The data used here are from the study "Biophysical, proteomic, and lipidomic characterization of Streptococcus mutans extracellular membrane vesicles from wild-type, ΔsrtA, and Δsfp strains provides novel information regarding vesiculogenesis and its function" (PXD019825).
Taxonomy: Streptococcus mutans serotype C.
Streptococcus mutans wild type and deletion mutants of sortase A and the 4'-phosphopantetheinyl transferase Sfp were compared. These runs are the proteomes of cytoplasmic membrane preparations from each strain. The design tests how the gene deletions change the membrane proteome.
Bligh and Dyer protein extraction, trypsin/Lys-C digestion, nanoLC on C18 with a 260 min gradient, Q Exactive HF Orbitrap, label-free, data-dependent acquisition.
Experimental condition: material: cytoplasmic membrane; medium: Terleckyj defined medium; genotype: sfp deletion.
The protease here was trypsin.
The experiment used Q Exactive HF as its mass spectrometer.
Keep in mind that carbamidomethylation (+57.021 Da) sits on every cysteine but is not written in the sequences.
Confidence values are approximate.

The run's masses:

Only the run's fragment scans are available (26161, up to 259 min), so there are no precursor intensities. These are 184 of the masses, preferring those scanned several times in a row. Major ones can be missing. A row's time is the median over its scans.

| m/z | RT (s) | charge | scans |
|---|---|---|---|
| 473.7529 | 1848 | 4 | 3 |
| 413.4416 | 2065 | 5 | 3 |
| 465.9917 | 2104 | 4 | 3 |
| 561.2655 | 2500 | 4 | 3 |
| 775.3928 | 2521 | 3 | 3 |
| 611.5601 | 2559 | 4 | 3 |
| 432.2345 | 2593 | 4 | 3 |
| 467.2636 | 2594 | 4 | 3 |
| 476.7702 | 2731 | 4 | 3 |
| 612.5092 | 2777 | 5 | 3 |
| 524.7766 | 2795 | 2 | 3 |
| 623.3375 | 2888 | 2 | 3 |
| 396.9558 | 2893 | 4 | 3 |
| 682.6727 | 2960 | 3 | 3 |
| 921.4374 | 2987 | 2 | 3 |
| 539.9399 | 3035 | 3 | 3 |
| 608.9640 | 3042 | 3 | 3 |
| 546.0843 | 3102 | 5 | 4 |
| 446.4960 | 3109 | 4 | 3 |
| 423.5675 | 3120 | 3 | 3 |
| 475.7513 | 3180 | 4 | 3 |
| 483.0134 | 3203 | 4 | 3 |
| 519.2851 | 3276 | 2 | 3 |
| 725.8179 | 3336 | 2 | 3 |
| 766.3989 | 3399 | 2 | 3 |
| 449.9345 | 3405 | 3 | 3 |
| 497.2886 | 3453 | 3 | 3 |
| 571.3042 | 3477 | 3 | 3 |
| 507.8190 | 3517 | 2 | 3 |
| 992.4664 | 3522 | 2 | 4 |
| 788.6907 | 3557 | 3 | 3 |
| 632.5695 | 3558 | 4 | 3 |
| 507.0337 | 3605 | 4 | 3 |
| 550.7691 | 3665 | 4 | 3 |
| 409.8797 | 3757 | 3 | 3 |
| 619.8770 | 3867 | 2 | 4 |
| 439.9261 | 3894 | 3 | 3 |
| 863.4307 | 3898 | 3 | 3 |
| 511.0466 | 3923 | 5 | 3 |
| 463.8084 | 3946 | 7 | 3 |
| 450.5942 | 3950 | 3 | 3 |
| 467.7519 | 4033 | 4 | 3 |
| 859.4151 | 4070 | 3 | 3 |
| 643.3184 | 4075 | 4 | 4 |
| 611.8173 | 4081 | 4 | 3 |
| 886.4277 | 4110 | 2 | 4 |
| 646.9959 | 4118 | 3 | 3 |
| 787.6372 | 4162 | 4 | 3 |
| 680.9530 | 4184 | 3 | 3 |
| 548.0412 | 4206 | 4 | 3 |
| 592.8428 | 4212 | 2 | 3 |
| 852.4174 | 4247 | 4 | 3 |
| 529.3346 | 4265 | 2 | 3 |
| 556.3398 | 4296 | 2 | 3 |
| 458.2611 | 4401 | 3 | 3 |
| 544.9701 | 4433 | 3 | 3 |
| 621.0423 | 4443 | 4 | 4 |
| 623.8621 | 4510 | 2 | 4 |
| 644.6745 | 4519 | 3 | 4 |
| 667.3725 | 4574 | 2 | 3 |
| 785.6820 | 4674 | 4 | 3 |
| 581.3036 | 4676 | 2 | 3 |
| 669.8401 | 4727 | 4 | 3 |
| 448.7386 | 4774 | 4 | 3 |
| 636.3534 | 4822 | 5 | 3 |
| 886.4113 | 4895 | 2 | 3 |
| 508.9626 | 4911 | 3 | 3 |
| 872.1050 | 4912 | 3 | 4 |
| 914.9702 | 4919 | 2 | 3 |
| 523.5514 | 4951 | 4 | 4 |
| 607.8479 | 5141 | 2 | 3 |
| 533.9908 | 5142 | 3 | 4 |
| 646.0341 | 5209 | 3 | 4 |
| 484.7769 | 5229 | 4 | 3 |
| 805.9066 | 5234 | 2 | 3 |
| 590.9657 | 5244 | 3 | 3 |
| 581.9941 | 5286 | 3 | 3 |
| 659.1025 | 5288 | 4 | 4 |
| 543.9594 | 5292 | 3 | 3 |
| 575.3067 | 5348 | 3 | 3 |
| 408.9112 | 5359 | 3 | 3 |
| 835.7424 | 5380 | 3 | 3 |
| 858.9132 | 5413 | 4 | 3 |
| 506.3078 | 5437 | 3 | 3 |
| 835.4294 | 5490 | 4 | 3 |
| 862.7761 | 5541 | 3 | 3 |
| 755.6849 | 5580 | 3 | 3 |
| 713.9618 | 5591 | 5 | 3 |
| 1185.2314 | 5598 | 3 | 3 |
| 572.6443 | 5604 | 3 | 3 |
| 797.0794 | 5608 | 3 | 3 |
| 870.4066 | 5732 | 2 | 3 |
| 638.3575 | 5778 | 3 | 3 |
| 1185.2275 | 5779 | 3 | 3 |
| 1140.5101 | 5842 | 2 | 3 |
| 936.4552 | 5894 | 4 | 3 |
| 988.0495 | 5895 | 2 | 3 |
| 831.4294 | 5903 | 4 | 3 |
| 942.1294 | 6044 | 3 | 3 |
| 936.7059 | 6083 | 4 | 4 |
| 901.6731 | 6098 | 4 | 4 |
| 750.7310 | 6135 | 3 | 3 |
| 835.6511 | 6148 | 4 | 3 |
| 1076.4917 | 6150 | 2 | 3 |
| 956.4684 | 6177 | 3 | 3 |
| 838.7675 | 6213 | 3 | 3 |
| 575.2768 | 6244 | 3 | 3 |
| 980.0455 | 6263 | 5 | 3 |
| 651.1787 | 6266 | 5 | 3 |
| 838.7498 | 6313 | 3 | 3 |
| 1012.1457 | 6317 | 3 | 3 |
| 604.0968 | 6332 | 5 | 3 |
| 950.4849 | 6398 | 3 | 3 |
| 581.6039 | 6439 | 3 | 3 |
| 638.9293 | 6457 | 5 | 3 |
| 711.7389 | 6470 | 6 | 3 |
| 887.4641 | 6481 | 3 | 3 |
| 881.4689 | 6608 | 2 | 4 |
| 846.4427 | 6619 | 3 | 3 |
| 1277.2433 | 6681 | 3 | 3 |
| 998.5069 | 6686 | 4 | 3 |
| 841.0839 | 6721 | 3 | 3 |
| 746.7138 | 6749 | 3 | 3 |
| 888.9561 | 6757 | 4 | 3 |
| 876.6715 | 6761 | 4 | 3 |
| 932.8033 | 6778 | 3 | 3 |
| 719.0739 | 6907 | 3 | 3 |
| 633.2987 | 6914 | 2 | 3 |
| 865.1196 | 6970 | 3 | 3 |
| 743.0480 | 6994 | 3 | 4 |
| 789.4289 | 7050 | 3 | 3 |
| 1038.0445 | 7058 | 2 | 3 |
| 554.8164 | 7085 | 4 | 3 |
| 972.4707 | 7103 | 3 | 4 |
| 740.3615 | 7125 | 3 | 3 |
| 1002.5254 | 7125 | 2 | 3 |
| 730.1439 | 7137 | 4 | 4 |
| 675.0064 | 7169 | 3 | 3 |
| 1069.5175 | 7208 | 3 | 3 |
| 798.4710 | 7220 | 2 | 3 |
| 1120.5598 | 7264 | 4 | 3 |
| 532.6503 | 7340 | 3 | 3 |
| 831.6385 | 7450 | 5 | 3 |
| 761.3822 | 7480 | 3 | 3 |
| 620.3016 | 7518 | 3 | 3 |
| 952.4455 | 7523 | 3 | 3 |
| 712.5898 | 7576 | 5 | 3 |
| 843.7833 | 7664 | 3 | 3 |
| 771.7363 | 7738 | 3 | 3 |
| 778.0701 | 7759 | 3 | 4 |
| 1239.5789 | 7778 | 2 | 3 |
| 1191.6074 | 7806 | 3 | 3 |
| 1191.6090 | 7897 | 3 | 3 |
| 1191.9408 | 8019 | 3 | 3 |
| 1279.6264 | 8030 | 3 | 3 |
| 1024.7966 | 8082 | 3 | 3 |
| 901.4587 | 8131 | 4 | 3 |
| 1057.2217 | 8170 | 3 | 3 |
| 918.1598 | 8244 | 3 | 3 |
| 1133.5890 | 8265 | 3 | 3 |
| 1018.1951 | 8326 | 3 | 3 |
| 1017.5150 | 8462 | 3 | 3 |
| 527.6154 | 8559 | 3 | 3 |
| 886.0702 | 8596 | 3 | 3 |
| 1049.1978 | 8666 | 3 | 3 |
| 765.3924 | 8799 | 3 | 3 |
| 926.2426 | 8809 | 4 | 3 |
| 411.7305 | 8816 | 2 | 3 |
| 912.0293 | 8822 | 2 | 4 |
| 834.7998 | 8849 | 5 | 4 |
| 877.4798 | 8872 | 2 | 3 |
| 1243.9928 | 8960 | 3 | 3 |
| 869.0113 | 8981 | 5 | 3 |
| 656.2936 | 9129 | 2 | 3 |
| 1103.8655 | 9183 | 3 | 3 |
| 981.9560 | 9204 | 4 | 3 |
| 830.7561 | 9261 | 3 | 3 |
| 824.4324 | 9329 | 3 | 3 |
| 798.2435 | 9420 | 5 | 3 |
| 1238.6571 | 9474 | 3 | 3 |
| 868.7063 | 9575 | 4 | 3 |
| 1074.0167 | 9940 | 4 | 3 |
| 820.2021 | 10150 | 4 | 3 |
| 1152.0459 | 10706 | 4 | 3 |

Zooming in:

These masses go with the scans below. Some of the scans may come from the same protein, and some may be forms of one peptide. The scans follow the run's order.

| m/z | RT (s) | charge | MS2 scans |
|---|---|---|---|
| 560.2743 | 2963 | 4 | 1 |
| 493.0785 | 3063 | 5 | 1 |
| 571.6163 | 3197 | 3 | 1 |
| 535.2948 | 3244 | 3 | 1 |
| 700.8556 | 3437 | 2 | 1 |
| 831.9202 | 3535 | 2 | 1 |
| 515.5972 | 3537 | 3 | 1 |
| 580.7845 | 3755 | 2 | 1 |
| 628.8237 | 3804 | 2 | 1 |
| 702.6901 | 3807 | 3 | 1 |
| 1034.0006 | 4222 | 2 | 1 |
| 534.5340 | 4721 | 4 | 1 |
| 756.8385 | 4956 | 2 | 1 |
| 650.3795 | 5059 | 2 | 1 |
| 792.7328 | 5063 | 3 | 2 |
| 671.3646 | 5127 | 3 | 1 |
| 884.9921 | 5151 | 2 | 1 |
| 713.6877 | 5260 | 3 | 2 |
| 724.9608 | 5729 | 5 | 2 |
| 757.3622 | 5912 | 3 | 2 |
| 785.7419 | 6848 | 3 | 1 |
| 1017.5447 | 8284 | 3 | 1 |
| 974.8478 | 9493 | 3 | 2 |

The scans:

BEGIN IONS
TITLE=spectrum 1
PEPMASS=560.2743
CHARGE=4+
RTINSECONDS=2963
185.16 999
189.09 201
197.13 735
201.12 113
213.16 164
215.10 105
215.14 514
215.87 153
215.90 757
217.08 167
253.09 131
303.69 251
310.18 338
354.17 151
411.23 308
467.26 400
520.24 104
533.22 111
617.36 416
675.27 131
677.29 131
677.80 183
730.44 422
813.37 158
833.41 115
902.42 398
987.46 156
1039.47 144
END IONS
Fragment annotation: y2 310.18 | y3 411.23 | y7 902.42 | y8 1039.47 | y8 2+ 520.24 | b2 213.16 | a2 185.16
Peptide: VLSESSHFVNVHDNYVTYK
Confidence: 90%
Protein: N-acetyl-gamma-glutamyl-phosphate reductase (argC, P59311)

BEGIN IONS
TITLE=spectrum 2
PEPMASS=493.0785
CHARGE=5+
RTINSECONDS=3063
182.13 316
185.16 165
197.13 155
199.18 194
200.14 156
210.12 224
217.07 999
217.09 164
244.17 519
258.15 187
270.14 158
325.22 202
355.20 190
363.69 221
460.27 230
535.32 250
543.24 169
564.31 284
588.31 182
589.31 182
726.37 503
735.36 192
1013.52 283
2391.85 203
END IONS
Fragment annotation: y4 460.27 | y5 589.31 | y6 726.37 | y6 2+ 363.69 | y9 1013.52 | y2-H2O 258.15 | b2-H2O 210.12 | b5-NH3 535.32 | a2 200.14 | internal VKP 325.22 | internal PSDDK 543.24
Peptide: QVKPVKPSDDKLLSSIHEAIEK
Confidence: 60%
Also possible: other, 40%
Protein: Citrate lyase alpha chain (cilA, Q8DUC1), if the peptide is right

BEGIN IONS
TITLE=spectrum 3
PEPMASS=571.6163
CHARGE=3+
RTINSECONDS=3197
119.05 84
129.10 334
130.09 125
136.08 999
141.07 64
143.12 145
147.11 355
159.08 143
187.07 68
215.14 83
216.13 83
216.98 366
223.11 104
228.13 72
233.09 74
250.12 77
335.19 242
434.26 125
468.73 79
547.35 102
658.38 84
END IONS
Fragment annotation: y1 147.11 | y3 335.19 | y4 434.26 | y5 547.35 | b2 187.07 | y1-H2O 129.10 | y1-NH3 130.09 | y2-H2O 216.13 | y6-NH3 658.38 | a2 159.08 | internal TI 215.14 | Y immonium 136.08
Peptide: GEGTTIDGGSYQLVTSK
Confidence: 90%
Protein: Biofilm regulatory protein A (brpA, Q8DVR0)

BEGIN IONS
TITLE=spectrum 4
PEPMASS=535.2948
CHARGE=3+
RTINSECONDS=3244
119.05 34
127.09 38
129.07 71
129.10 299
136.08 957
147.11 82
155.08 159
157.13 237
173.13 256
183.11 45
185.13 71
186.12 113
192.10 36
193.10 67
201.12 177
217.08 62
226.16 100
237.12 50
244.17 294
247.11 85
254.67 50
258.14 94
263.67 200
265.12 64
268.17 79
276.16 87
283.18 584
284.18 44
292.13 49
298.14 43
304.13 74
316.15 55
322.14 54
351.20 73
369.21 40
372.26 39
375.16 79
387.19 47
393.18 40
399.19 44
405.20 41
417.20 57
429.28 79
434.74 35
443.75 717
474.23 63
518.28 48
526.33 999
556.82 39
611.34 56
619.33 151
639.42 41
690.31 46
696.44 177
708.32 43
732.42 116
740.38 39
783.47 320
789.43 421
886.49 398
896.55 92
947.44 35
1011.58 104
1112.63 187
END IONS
Fragment annotation: y1 147.11 | y2 244.17 | y3 372.26 | y4 429.28 | y5 526.33 | y5 2+ 263.67 | y6 639.42 | y7 696.44 | y8 783.47 | y9 896.55 | y10 1011.58 | y11 1112.63 | y11 2+ 556.82 | b2 129.07 | b3 292.13 | b4 393.18 | b7 708.32 | y1-H2O 129.10 | y2-H2O 226.16 | b4-H2O 375.16 | b5-H2O 474.23 | b7-H2O 690.31 | internal PG-CO 127.09 | internal PG 155.08 | internal TV-CO 173.13 | internal TV-H2O 183.11 | internal GK 186.12 | internal TV 201.12 | internal TD 217.08 | internal YT-CO 237.12 | internal YT-H2O 247.11 | internal LSG 258.14 | internal YT 265.12 | internal GLP 268.17 | internal PGK 283.18 | internal VTD-H2O 298.14 | internal GYT-H2O 304.13 | internal VTD 316.15 | internal GYT 322.14 | internal TVTD 417.20 | Y immonium 136.08
Peptide: AGYTVTDLSGLPGKPK
Confidence: 99%
Protein: Aldoketomutase (lguL, Q8DSZ8)
Probable second peptide in the scan: ALPGLTIEEK (2+), giving b2 185.13 | y2 276.16 | y3 405.20 | y4 518.28 | y5 619.33 | y6 732.42 | y7 789.43 | y8 886.49

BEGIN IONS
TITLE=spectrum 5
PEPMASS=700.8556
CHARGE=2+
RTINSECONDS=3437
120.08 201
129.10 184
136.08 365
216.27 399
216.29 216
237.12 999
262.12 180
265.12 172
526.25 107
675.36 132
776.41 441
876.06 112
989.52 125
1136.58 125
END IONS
Fragment annotation: y6 675.36 | y7 776.41 | y9 989.52 | y10 1136.58 | b2 265.12 | y1-H2O 129.10 | a2 237.12 | internal FN 262.12 | F immonium 120.08 | Y immonium 136.08
Peptide: TYFNVTTNEIAK
Confidence: 90%
Protein: TetR/AcrR family transcriptional regulator (IGS65_008345, A0AAX1K1R3)

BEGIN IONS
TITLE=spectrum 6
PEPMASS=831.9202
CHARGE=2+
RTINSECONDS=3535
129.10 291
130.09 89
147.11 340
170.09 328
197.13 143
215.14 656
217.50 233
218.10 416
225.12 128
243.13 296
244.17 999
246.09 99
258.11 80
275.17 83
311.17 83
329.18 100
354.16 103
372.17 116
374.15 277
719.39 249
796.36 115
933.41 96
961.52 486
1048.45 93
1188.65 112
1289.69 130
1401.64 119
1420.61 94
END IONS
Fragment annotation: y1 147.11 | y2 244.17 | y7 719.39 | y9 961.52 | y11 1188.65 | y12 1289.69 | b2 246.09 | b3 374.15 | y1-H2O 129.10 | y1-NH3 130.09 | a2 218.10 | internal TI-H2O 197.13 | internal TI 215.14 | internal TNI-H2O 311.17 | internal TNI 329.18
Peptide: NMQTNIEISSSTIPK
Confidence: 99%
Protein: Biofilm regulatory protein A (brpA, Q8DVR0)
Probable second peptide in the scan: EIELEDHFENMGAK (2+), giving b2 243.13 | y3 275.17 | b3 372.17 | y7 796.36 | y9 1048.45

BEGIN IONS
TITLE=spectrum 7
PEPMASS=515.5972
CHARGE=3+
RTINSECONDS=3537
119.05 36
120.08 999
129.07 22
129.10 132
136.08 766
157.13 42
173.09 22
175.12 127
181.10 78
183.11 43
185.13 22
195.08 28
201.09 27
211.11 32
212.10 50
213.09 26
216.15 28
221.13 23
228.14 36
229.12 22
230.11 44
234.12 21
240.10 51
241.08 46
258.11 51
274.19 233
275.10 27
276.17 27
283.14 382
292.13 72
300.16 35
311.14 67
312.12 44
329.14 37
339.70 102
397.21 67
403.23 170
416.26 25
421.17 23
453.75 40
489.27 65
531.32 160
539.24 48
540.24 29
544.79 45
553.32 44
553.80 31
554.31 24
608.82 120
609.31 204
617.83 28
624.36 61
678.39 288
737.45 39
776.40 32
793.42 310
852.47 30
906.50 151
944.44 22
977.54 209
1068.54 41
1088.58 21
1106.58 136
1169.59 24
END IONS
Fragment annotation: y1 175.12 | y2 274.19 | y3 403.23 | y4 531.32 | y5 678.39 | y5 2+ 339.70 | y6 793.42 | y6 2+ 397.21 | y7 906.50 | y7 2+ 453.75 | y8 977.54 | y8 2+ 489.27 | y9 1106.58 | y9 2+ 553.80 | y10 2+ 617.83 | b2 311.14 | y6-NH3 776.40 | y9-H2O 1088.58 | y9-H2O 2+ 544.79 | y10-H2O 2+ 608.82 | y10-NH3 2+ 609.31 | a2 283.14 | internal AL-CO 157.13 | internal EA-CO 173.09 | internal AL 185.13 | internal EA 201.09 | internal LD 229.12 | internal QE-CO 230.11 | internal QE-H2O 240.10 | internal QE 258.11 | internal FK 276.17 | internal YQ 292.13 | internal ALD 300.16 | internal QEA 329.14 | internal YQE 421.17 | F immonium 120.08 | Y immonium 136.08
Peptide: FYQEALDFKEVR
Confidence: 99%
Protein: Aldoketomutase (lguL, Q8DSZ8)

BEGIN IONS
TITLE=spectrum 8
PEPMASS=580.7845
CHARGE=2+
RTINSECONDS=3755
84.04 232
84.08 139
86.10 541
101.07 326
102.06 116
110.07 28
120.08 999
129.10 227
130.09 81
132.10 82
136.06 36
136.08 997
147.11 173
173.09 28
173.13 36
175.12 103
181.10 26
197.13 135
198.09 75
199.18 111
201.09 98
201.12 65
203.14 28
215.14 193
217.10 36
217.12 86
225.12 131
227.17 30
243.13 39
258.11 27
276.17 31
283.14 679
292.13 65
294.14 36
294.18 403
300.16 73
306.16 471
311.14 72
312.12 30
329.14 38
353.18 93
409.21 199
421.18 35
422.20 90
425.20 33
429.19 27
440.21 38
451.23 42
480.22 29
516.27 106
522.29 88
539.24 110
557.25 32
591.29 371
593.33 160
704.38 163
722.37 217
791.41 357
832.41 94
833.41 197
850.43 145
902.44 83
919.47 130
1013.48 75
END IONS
Relative to scan 7, the neutral mass is about 384.22 Da lighter. The peaks in common include that scan's b2. Shifted by that mass: scan 7's y4 to 147.11 (y1 here), y5 to 294.18 (y2 here), y6 to 409.21 (y3 here), y7 to 522.29 (y4 here), y8 to 593.33 (y5 here).
Fragment annotation: y1 147.11 | y2 294.18 | y3 409.21 | y4 522.29 | y5 593.33 | y6 722.37 | y7 850.43 | b2 311.14 | y1-H2O 129.10 | y1-NH3 130.09 | y2-H2O 276.17 | y7-H2O 832.41 | y7-NH3 833.41 | b3-H2O 421.18 | a2 283.14 | internal EA-CO 173.09 | internal EA 201.09 | internal QE 258.11 | internal YQ 292.13 | internal ALD 300.16 | internal QEA 329.14 | internal EALD 429.19 | E-H2O immonium 84.04 | K-NH3 immonium 84.08 | L/I immonium 86.10 | Q immonium 101.07 | E immonium 102.06 | F immonium 120.08 | Y immonium 136.08
Peptide: FYQEALDFK
Confidence: 99%
Protein: Aldoketomutase (lguL, Q8DSZ8)
Probable second peptide in the scan: ELQSLGLDMR (2+), giving y1 175.12 | b2 243.13 | y2 306.16 | y5 591.29 | y6 704.38 | y7 791.41 | y8 919.47

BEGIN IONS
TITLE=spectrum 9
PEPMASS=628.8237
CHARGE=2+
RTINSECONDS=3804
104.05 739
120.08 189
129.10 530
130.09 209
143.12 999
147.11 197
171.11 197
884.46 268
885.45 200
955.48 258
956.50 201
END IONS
Fragment annotation: y1 147.11 | y7 884.46 | y8 955.48 | b2 171.11 | y1-H2O 129.10 | y1-NH3 130.09 | a2 143.12 | M immonium 104.05
Peptide: GIMATCYVTLK
Confidence: 90%
Protein: N-acetyl-gamma-glutamyl-phosphate reductase (argC, P59311)

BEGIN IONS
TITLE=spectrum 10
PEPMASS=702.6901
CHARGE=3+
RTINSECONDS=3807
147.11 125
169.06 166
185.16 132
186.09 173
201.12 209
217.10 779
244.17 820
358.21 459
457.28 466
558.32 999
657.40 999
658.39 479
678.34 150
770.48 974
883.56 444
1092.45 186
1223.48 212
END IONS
Fragment annotation: y1 147.11 | y2 244.17 | y3 358.21 | y4 457.28 | y5 558.32 | y6 657.40 | y7 770.48 | y8 883.56 | b10 1092.45 | internal VT 201.12
Peptide: TSKWEGNSDSMILVTVNPK
Confidence: 99%
Protein: Biofilm regulatory protein A (brpA, Q8DVR0)

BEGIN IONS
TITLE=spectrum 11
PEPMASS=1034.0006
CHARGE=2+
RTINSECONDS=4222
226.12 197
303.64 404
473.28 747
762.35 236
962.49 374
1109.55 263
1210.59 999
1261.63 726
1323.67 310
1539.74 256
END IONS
Fragment annotation: y4 473.28 | y7 762.35 | y9 962.49 | y10 1109.55 | y11 1210.59 | y12 1323.67 | y14 1539.74 | internal PQ 226.12
Peptide: GSSPQASEITFTVSSN(+0.98)GQLR
Confidence: 90%
Protein: a variant or close relative of Uncharacterized protein (SMU_503c, Q8DVI5)

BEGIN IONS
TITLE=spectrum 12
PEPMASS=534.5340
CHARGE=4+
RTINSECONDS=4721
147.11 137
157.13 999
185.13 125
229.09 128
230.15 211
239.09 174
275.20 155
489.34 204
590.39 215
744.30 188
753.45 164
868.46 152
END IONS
Fragment annotation: y1 147.11 | y2 275.20 | y4 489.34 | y5 590.39 | y6 753.45 | b2 185.13 | a2 157.13 | internal NN 229.09 | internal TK 230.15
Peptide: ALNNLLHEFTNDYTLTKK
Confidence: 90%
Protein: CBS domain-containing protein (IGS65_000205, A0AAX1K2S9)

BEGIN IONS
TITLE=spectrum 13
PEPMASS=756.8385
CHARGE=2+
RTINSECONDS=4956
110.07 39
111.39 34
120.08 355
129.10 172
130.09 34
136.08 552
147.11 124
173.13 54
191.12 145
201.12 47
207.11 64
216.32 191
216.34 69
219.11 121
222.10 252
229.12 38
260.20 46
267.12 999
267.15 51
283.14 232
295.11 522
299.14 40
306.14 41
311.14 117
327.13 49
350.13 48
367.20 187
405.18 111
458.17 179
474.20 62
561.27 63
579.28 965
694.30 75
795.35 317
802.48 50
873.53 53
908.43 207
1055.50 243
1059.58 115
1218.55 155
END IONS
Fragment annotation: y1 147.11 | y3 367.20 | y5 579.28 | y6 694.30 | y7 795.35 | y8 908.43 | y9 1055.50 | b2 295.11 | b3 458.17 | y1-H2O 129.10 | y1-NH3 130.09 | y5-H2O 561.27 | a2 267.12 | internal YF-CO 283.14 | internal YY-CO 299.14 | internal YF 311.14 | internal YY 327.13 | F immonium 120.08 | Y immonium 136.08
Peptide: MYYFITDPDGYK
Confidence: 99%
Protein: Aldoketomutase (lguL, Q8DSZ8)

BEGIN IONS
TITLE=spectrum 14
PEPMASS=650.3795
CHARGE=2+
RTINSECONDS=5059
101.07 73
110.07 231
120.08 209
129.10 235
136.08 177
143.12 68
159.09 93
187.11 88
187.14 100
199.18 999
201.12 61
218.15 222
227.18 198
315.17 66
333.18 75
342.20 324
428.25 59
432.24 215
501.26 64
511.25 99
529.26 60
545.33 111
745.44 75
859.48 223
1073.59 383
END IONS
Fragment annotation: y2 218.15 | y3 333.18 | y4 432.24 | y5 545.33 | y7 745.44 | y8 859.48 | y10 1073.59 | b2 227.18 | b3 342.20 | y1-H2O 129.10 | y2-NH3 201.12 | y3-H2O 315.17 | a2 199.18 | internal NSII 428.25
Peptide: LIDVNSIIVDAK
Confidence: 99%
Protein: N-acetyl-gamma-glutamyl-phosphate reductase (argC, P59311)

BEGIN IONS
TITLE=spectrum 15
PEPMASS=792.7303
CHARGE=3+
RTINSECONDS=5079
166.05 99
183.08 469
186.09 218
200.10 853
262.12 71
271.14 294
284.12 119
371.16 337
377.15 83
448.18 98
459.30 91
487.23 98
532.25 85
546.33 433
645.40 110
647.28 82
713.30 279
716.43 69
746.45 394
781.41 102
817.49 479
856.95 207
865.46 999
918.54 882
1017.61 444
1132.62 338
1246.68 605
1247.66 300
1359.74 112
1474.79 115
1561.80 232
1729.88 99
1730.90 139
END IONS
Fragment annotation: y4 459.30 | y5 546.33 | y6 645.40 | y7 746.45 | y8 817.49 | y9 918.54 | y10 1017.61 | y11 1132.62 | y12 1246.68 | y13 1359.74 | y14 1474.79 | y15 1561.80 | y15 2+ 781.41 | y17 1729.88 | y17 2+ 865.46 | b2 200.10 | b3 271.14 | b5 532.25 | b6 647.28 | y17-NH3 2+ 856.95 | b2-NH3 183.08 | internal AN 186.09 | internal NF 262.12 | internal DPA 284.12 | internal DPAS 371.16 | internal NFD 377.15 | internal ANFD 448.18
Peptide: AQANFDPASDINDVTATVSGVRK
Confidence: 99%
Protein: Uncharacterized protein (SMU_503c, Q8DVI5)

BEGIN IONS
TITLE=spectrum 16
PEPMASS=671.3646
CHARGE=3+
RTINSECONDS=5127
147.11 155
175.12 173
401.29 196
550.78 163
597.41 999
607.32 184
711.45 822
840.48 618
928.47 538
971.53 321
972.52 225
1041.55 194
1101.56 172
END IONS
Fragment annotation: y1 175.12 | y3 401.29 | y5 597.41 | y6 711.45 | y7 840.48 | y8 971.53 | b10 928.47 | b11 1041.55
Peptide: DKVGAAISEGIMENPVIIR
Confidence: 90%
Protein: Citrate lyase alpha chain (cilA, Q8DUC1)

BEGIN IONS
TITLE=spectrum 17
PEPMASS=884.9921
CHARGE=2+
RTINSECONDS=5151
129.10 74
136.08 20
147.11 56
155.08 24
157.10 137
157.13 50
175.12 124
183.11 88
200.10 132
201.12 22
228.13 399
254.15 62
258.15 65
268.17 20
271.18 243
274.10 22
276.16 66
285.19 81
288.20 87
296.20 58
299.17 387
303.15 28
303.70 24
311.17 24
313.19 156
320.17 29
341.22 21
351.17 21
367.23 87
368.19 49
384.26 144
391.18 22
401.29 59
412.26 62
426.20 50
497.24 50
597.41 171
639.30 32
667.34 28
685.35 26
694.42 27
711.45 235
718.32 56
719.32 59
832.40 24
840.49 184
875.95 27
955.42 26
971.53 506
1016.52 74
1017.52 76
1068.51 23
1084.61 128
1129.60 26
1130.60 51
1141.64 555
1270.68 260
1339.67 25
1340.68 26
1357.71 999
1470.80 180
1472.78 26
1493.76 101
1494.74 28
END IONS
Relative to scan 16, the neutral mass is about 243.10 Da lighter. The peaks in common include scan 16's y1, y3, y5, y6, y7 and y8.
Fragment annotation: y1 175.12 | y2 288.20 | y3 401.29 | y5 597.41 | y6 711.45 | y7 840.49 | y8 971.53 | y9 1084.61 | y10 1141.64 | y11 1270.68 | y12 1357.71 | y13 1470.80 | b2 157.10 | b3 228.13 | b4 299.17 | b5 412.26 | b8 685.35 | y2-NH3 271.18 | y3-NH3 384.26 | y6-NH3 694.42 | y12-NH3 1340.68 | b8-H2O 667.34 | a2 129.10 | internal IS-H2O 183.11 | internal GAA 200.10 | internal IS 201.12 | internal SEG 274.10 | internal NPV 311.17 | internal GAAI 313.19
Peptide: VGAAISEGIMENPVIIR
Confidence: 90%
Protein: Citrate lyase alpha chain (cilA, Q8DUC1)

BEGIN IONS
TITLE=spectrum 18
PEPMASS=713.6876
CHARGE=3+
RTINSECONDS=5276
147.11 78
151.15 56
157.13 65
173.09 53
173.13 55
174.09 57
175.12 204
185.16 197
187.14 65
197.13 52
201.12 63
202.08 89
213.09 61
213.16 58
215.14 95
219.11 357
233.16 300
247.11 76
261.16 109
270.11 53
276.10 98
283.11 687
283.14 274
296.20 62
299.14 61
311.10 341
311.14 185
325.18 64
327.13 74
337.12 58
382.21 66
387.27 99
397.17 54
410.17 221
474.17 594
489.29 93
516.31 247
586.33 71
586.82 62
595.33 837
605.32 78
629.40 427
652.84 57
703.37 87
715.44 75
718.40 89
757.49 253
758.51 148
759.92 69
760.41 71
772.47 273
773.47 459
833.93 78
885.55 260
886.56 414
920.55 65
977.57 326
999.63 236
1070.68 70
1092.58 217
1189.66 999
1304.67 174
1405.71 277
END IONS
Fragment annotation: y1 175.12 | y3 387.27 | y4 516.31 | y5 629.40 | y6 757.49 | y7 920.55 | y8 977.57 | y8 2+ 489.29 | y10 1189.66 | y10 2+ 595.33 | y11 1304.67 | y11 2+ 652.84 | y12 1405.71 | y12 2+ 703.37 | y13 2+ 759.92 | b2 311.10 | b3 474.17 | y10-H2O 2+ 586.33 | y10-NH3 2+ 586.82 | b2-CH4SO 247.11 | b3-CH4SO 410.17 | a2 283.11 | internal VI-CO 185.16 | internal IT-CO 187.14 | internal IT-H2O 197.13 | internal DP 213.09 | internal VI 213.16 | internal IT 215.14 | internal FI-CO 233.16 | internal FI 261.16 | internal PDG 270.11 | internal YF-CO 283.14 | internal YY-CO 299.14 | internal YF 311.14 | internal YY 327.13 | y13 2+ isotope 760.41
Peptide: M(+15.99)YYFITDPDGYKIEVIR
Confidence: 99%
Protein: Aldoketomutase (lguL, Q8DSZ8)

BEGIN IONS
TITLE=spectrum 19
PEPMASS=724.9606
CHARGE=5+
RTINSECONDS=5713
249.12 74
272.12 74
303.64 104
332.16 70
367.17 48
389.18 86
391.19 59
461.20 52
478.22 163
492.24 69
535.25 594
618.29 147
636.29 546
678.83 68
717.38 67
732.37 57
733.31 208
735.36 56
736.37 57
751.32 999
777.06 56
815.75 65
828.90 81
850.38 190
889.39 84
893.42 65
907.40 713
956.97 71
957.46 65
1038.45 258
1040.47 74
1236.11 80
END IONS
Fragment annotation: y3 391.19 | y4 478.22 | y5 535.25 | y6 636.29 | y7 751.32 | y8 850.38 | y9 907.40 | y10 1038.45 | b2 249.12 | b4 492.24 | b14 2+ 735.36 | b18 2+ 956.97 | y4-NH3 461.20 | y6-H2O 618.29 | y7-H2O 733.31 | y9-H2O 889.39 | internal GVD 272.12 | internal PFS 332.16
Peptide: TFKDYGTGSGKDVIADEKPFSILLMGVDTGSSER
Confidence: 90%
Protein: Biofilm regulatory protein A (brpA, Q8DVR0)

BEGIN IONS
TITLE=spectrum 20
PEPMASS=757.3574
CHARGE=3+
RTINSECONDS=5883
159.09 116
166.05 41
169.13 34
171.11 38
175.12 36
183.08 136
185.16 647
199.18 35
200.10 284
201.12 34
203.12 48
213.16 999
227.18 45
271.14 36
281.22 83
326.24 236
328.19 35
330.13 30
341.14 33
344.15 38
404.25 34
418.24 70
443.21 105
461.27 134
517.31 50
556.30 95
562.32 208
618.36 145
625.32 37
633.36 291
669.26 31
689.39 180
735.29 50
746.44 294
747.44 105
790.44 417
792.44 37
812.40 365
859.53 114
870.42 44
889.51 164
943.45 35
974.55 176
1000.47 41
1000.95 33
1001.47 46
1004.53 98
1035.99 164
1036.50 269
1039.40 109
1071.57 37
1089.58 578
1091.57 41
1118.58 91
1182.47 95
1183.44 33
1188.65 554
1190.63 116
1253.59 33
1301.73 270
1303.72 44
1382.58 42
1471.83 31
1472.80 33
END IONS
Compared with scan 15, this peptide measures about 106.12 Da lighter. Shared peaks include that scan's b2 and b3. Moved by the same mass, divided by the ion's charge: scan 15's y17 2+ to 812.40 (y16 2+ here).
Fragment annotation: y1 175.12 | y4 418.24 | y5 517.31 | y6 618.36 | y7 689.39 | y8 790.44 | y9 889.51 | y10 1004.53 | y11 1118.58 | y16 2+ 812.40 | y18 2+ 943.45 | y19 2+ 1000.47 | y20 2+ 1035.99 | b2 200.10 | b3 271.14 | b10 1039.40 | b2-NH3 183.08 | y20 2+ isotope 1036.50
Peptide: AQANFDPASDINDVTATVSGVR with a sodium ion in place of a proton (+21.982 Da) (unlocalised)
Confidence: 90%
Protein: Uncharacterized protein (SMU_503c, Q8DVI5)

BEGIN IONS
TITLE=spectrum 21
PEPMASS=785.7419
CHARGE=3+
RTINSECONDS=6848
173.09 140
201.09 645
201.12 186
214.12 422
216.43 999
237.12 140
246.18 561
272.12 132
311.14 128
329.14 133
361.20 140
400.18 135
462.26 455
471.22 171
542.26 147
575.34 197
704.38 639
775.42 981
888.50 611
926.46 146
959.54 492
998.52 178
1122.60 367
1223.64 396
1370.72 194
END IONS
Fragment annotation: y2 246.18 | y3 361.20 | y4 462.26 | y5 575.34 | y6 704.38 | y7 775.42 | y8 888.50 | y9 959.54 | y10 1122.60 | y11 1223.64 | y12 1370.72 | b3 214.12 | b5 471.22 | b6 542.26 | y18-NH3 2+ 998.52 | internal AE-CO 173.09 | internal AE 201.09 | internal SL 201.12 | internal AAE 272.12 | internal AEQ-H2O 311.14 | internal AEQ 329.14 | internal AAEQ 400.18
Peptide: AAAEQASLDKFTYALAELTDVK
Confidence: 99%
Protein: N-acetyl-gamma-glutamyl-phosphate reductase (argC, P59311)

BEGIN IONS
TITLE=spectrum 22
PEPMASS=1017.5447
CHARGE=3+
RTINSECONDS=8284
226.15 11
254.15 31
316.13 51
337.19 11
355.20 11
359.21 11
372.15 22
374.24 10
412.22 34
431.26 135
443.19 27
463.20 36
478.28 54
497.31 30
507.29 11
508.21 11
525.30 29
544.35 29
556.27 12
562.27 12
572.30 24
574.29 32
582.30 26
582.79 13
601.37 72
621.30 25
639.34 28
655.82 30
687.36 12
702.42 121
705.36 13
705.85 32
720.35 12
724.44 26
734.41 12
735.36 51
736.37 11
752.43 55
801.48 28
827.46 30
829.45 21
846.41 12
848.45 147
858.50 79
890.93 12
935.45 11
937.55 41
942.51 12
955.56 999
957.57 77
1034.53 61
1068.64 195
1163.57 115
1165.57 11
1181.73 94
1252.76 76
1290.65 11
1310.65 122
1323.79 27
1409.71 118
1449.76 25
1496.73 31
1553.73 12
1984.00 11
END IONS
Fragment annotation: y4 374.24 | y5 431.26 | y6 544.35 | y7 601.37 | y8 702.42 | y9 801.48 | y10 858.50 | y11 955.56 | y11 2+ 478.28 | y12 1068.64 | y13 1181.73 | y14 1252.76 | y15 1323.79 | b6 572.30 | b7 735.36 | b8 848.45 | b9 1034.53 | b10 1163.57 | b10 2+ 582.30 | b11 1310.65 | b11 2+ 655.82 | b12 1409.71 | b12 2+ 705.36 | b13 1496.73 | b18 2+ 935.45 | y11-H2O 937.55 | b17-H2O 2+ 890.93 | internal PGV 254.15 | internal WE 316.13 | internal PGVT 355.20 | internal PGVTG 412.22 | internal WEF 463.20 | internal PGVTGI 525.30 | internal WEFV 562.27
Peptide: KVGADTYIWEFVSGSSAALLPGVTGIGGLGK
Confidence: 99%
Protein: Uncharacterized protein (SMU_503c, Q8DVI5)

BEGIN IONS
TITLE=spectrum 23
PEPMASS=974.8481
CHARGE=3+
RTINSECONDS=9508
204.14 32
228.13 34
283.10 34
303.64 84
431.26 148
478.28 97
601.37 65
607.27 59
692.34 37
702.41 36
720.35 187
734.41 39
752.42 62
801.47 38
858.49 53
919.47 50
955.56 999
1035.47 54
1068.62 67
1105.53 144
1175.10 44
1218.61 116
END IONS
Compared with scan 22, the neutral mass is about 128.09 Da lighter. The peaks in common include that scan's y5, y7, y8, y9, y10, y11 and y11 2+. Shifted by that mass: scan 22's b7 to 607.27 (b6 here), b8 to 720.35 (b7 here), b10 to 1035.47 (b9 here).
Fragment annotation: y2 204.14 | y5 431.26 | y7 601.37 | y8 702.41 | y9 801.47 | y10 858.49 | y11 955.56 | y11 2+ 478.28 | b3 228.13 | b6 607.27 | b7 720.35 | b9 1035.47
Peptide: VGADTYIWEFVSGSSAALLPGVTGIGGLGK
Confidence: 90%
Protein: Uncharacterized protein (SMU_503c, Q8DVI5)

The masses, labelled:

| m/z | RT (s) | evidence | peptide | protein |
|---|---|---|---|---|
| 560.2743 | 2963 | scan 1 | VLSESSHFVNVHDNYVTYK | argC |
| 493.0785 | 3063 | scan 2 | QVKPVKPSDDKLLSSIHEAIEK (uncertain) | cilA, if the peptide is right |
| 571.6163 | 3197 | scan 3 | GEGTTIDGGSYQLVTSK | brpA |
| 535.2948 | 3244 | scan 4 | AGYTVTDLSGLPGKPK | lguL |
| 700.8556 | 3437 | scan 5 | TYFNVTTNEIAK | TetR/AcrR family transcriptional regulator (A0AAX1K1R3) |
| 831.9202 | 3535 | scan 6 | NMQTNIEISSSTIPK | brpA |
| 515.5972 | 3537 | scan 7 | FYQEALDFKEVR | lguL |
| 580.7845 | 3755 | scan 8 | FYQEALDFK | lguL |
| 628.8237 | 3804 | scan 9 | GIMATCYVTLK | argC |
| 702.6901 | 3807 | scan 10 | TSKWEGNSDSMILVTVNPK | brpA |
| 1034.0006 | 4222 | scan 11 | GSSPQASEITFTVSSN(+0.98)GQLR | a variant or close relative of Uncharacterized protein (Q8DVI5) |
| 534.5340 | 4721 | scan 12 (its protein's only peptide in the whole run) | ALNNLLHEFTNDYTLTKK | CBS domain-containing protein (A0AAX1K2S9) (rests on one peptide) |
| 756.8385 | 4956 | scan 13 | MYYFITDPDGYK | lguL |
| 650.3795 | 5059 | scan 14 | LIDVNSIIVDAK | argC |
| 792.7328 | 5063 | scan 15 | AQANFDPASDINDVTATVSGVRK | Uncharacterized protein (Q8DVI5) |
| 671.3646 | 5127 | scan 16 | DKVGAAISEGIMENPVIIR | cilA |
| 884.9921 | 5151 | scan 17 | VGAAISEGIMENPVIIR | cilA |
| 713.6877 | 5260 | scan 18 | M(+15.99)YYFITDPDGYKIEVIR | lguL |
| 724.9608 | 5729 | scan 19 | TFKDYGTGSGKDVIADEKPFSILLMGVDTGSSER | brpA |
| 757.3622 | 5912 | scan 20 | AQANFDPASDINDVTATVSGVR + a sodium ion in place of a proton (+21.982 Da) (site open) | Uncharacterized protein (Q8DVI5) |
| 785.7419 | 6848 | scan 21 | AAAEQASLDKFTYALAELTDVK | argC |
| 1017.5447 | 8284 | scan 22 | KVGADTYIWEFVSGSSAALLPGVTGIGGLGK | Uncharacterized protein (Q8DVI5) |
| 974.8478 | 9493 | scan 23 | VGADTYIWEFVSGSSAALLPGVTGIGGLGK | Uncharacterized protein (Q8DVI5) |

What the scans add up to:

- Scans 1, 9, 14 and 21: 4 peptides of N-acetyl-gamma-glutamyl-phosphate reductase (argC, P59311). These scans cover residues 115-136, 163-174, 183-201 and 237-247 of its 340 residues.
- Scans 3, 6, 10 and 19: 4 peptides of Biofilm regulatory protein A (brpA, Q8DVR0). These scans cover residues 40-92, 255-269 and 287-303 of its 406 residues.
- Scans 4, 7, 8, 13 and 18: 5 peptides of Aldoketomutase (lguL, Q8DSZ8). These scans cover residues 19-30 and 91-123 of its 130 residues.
- Scans 11, 15, 20, 22 and 23: 5 peptides of Uncharacterized protein (SMU_503c, Q8DVI5) or of its close relatives.
- Scans 16 and 17: 2 peptides of Citrate lyase alpha chain (cilA, Q8DUC1). These scans cover residues 128-146 of its 511 residues. Scan 2 may belong here too.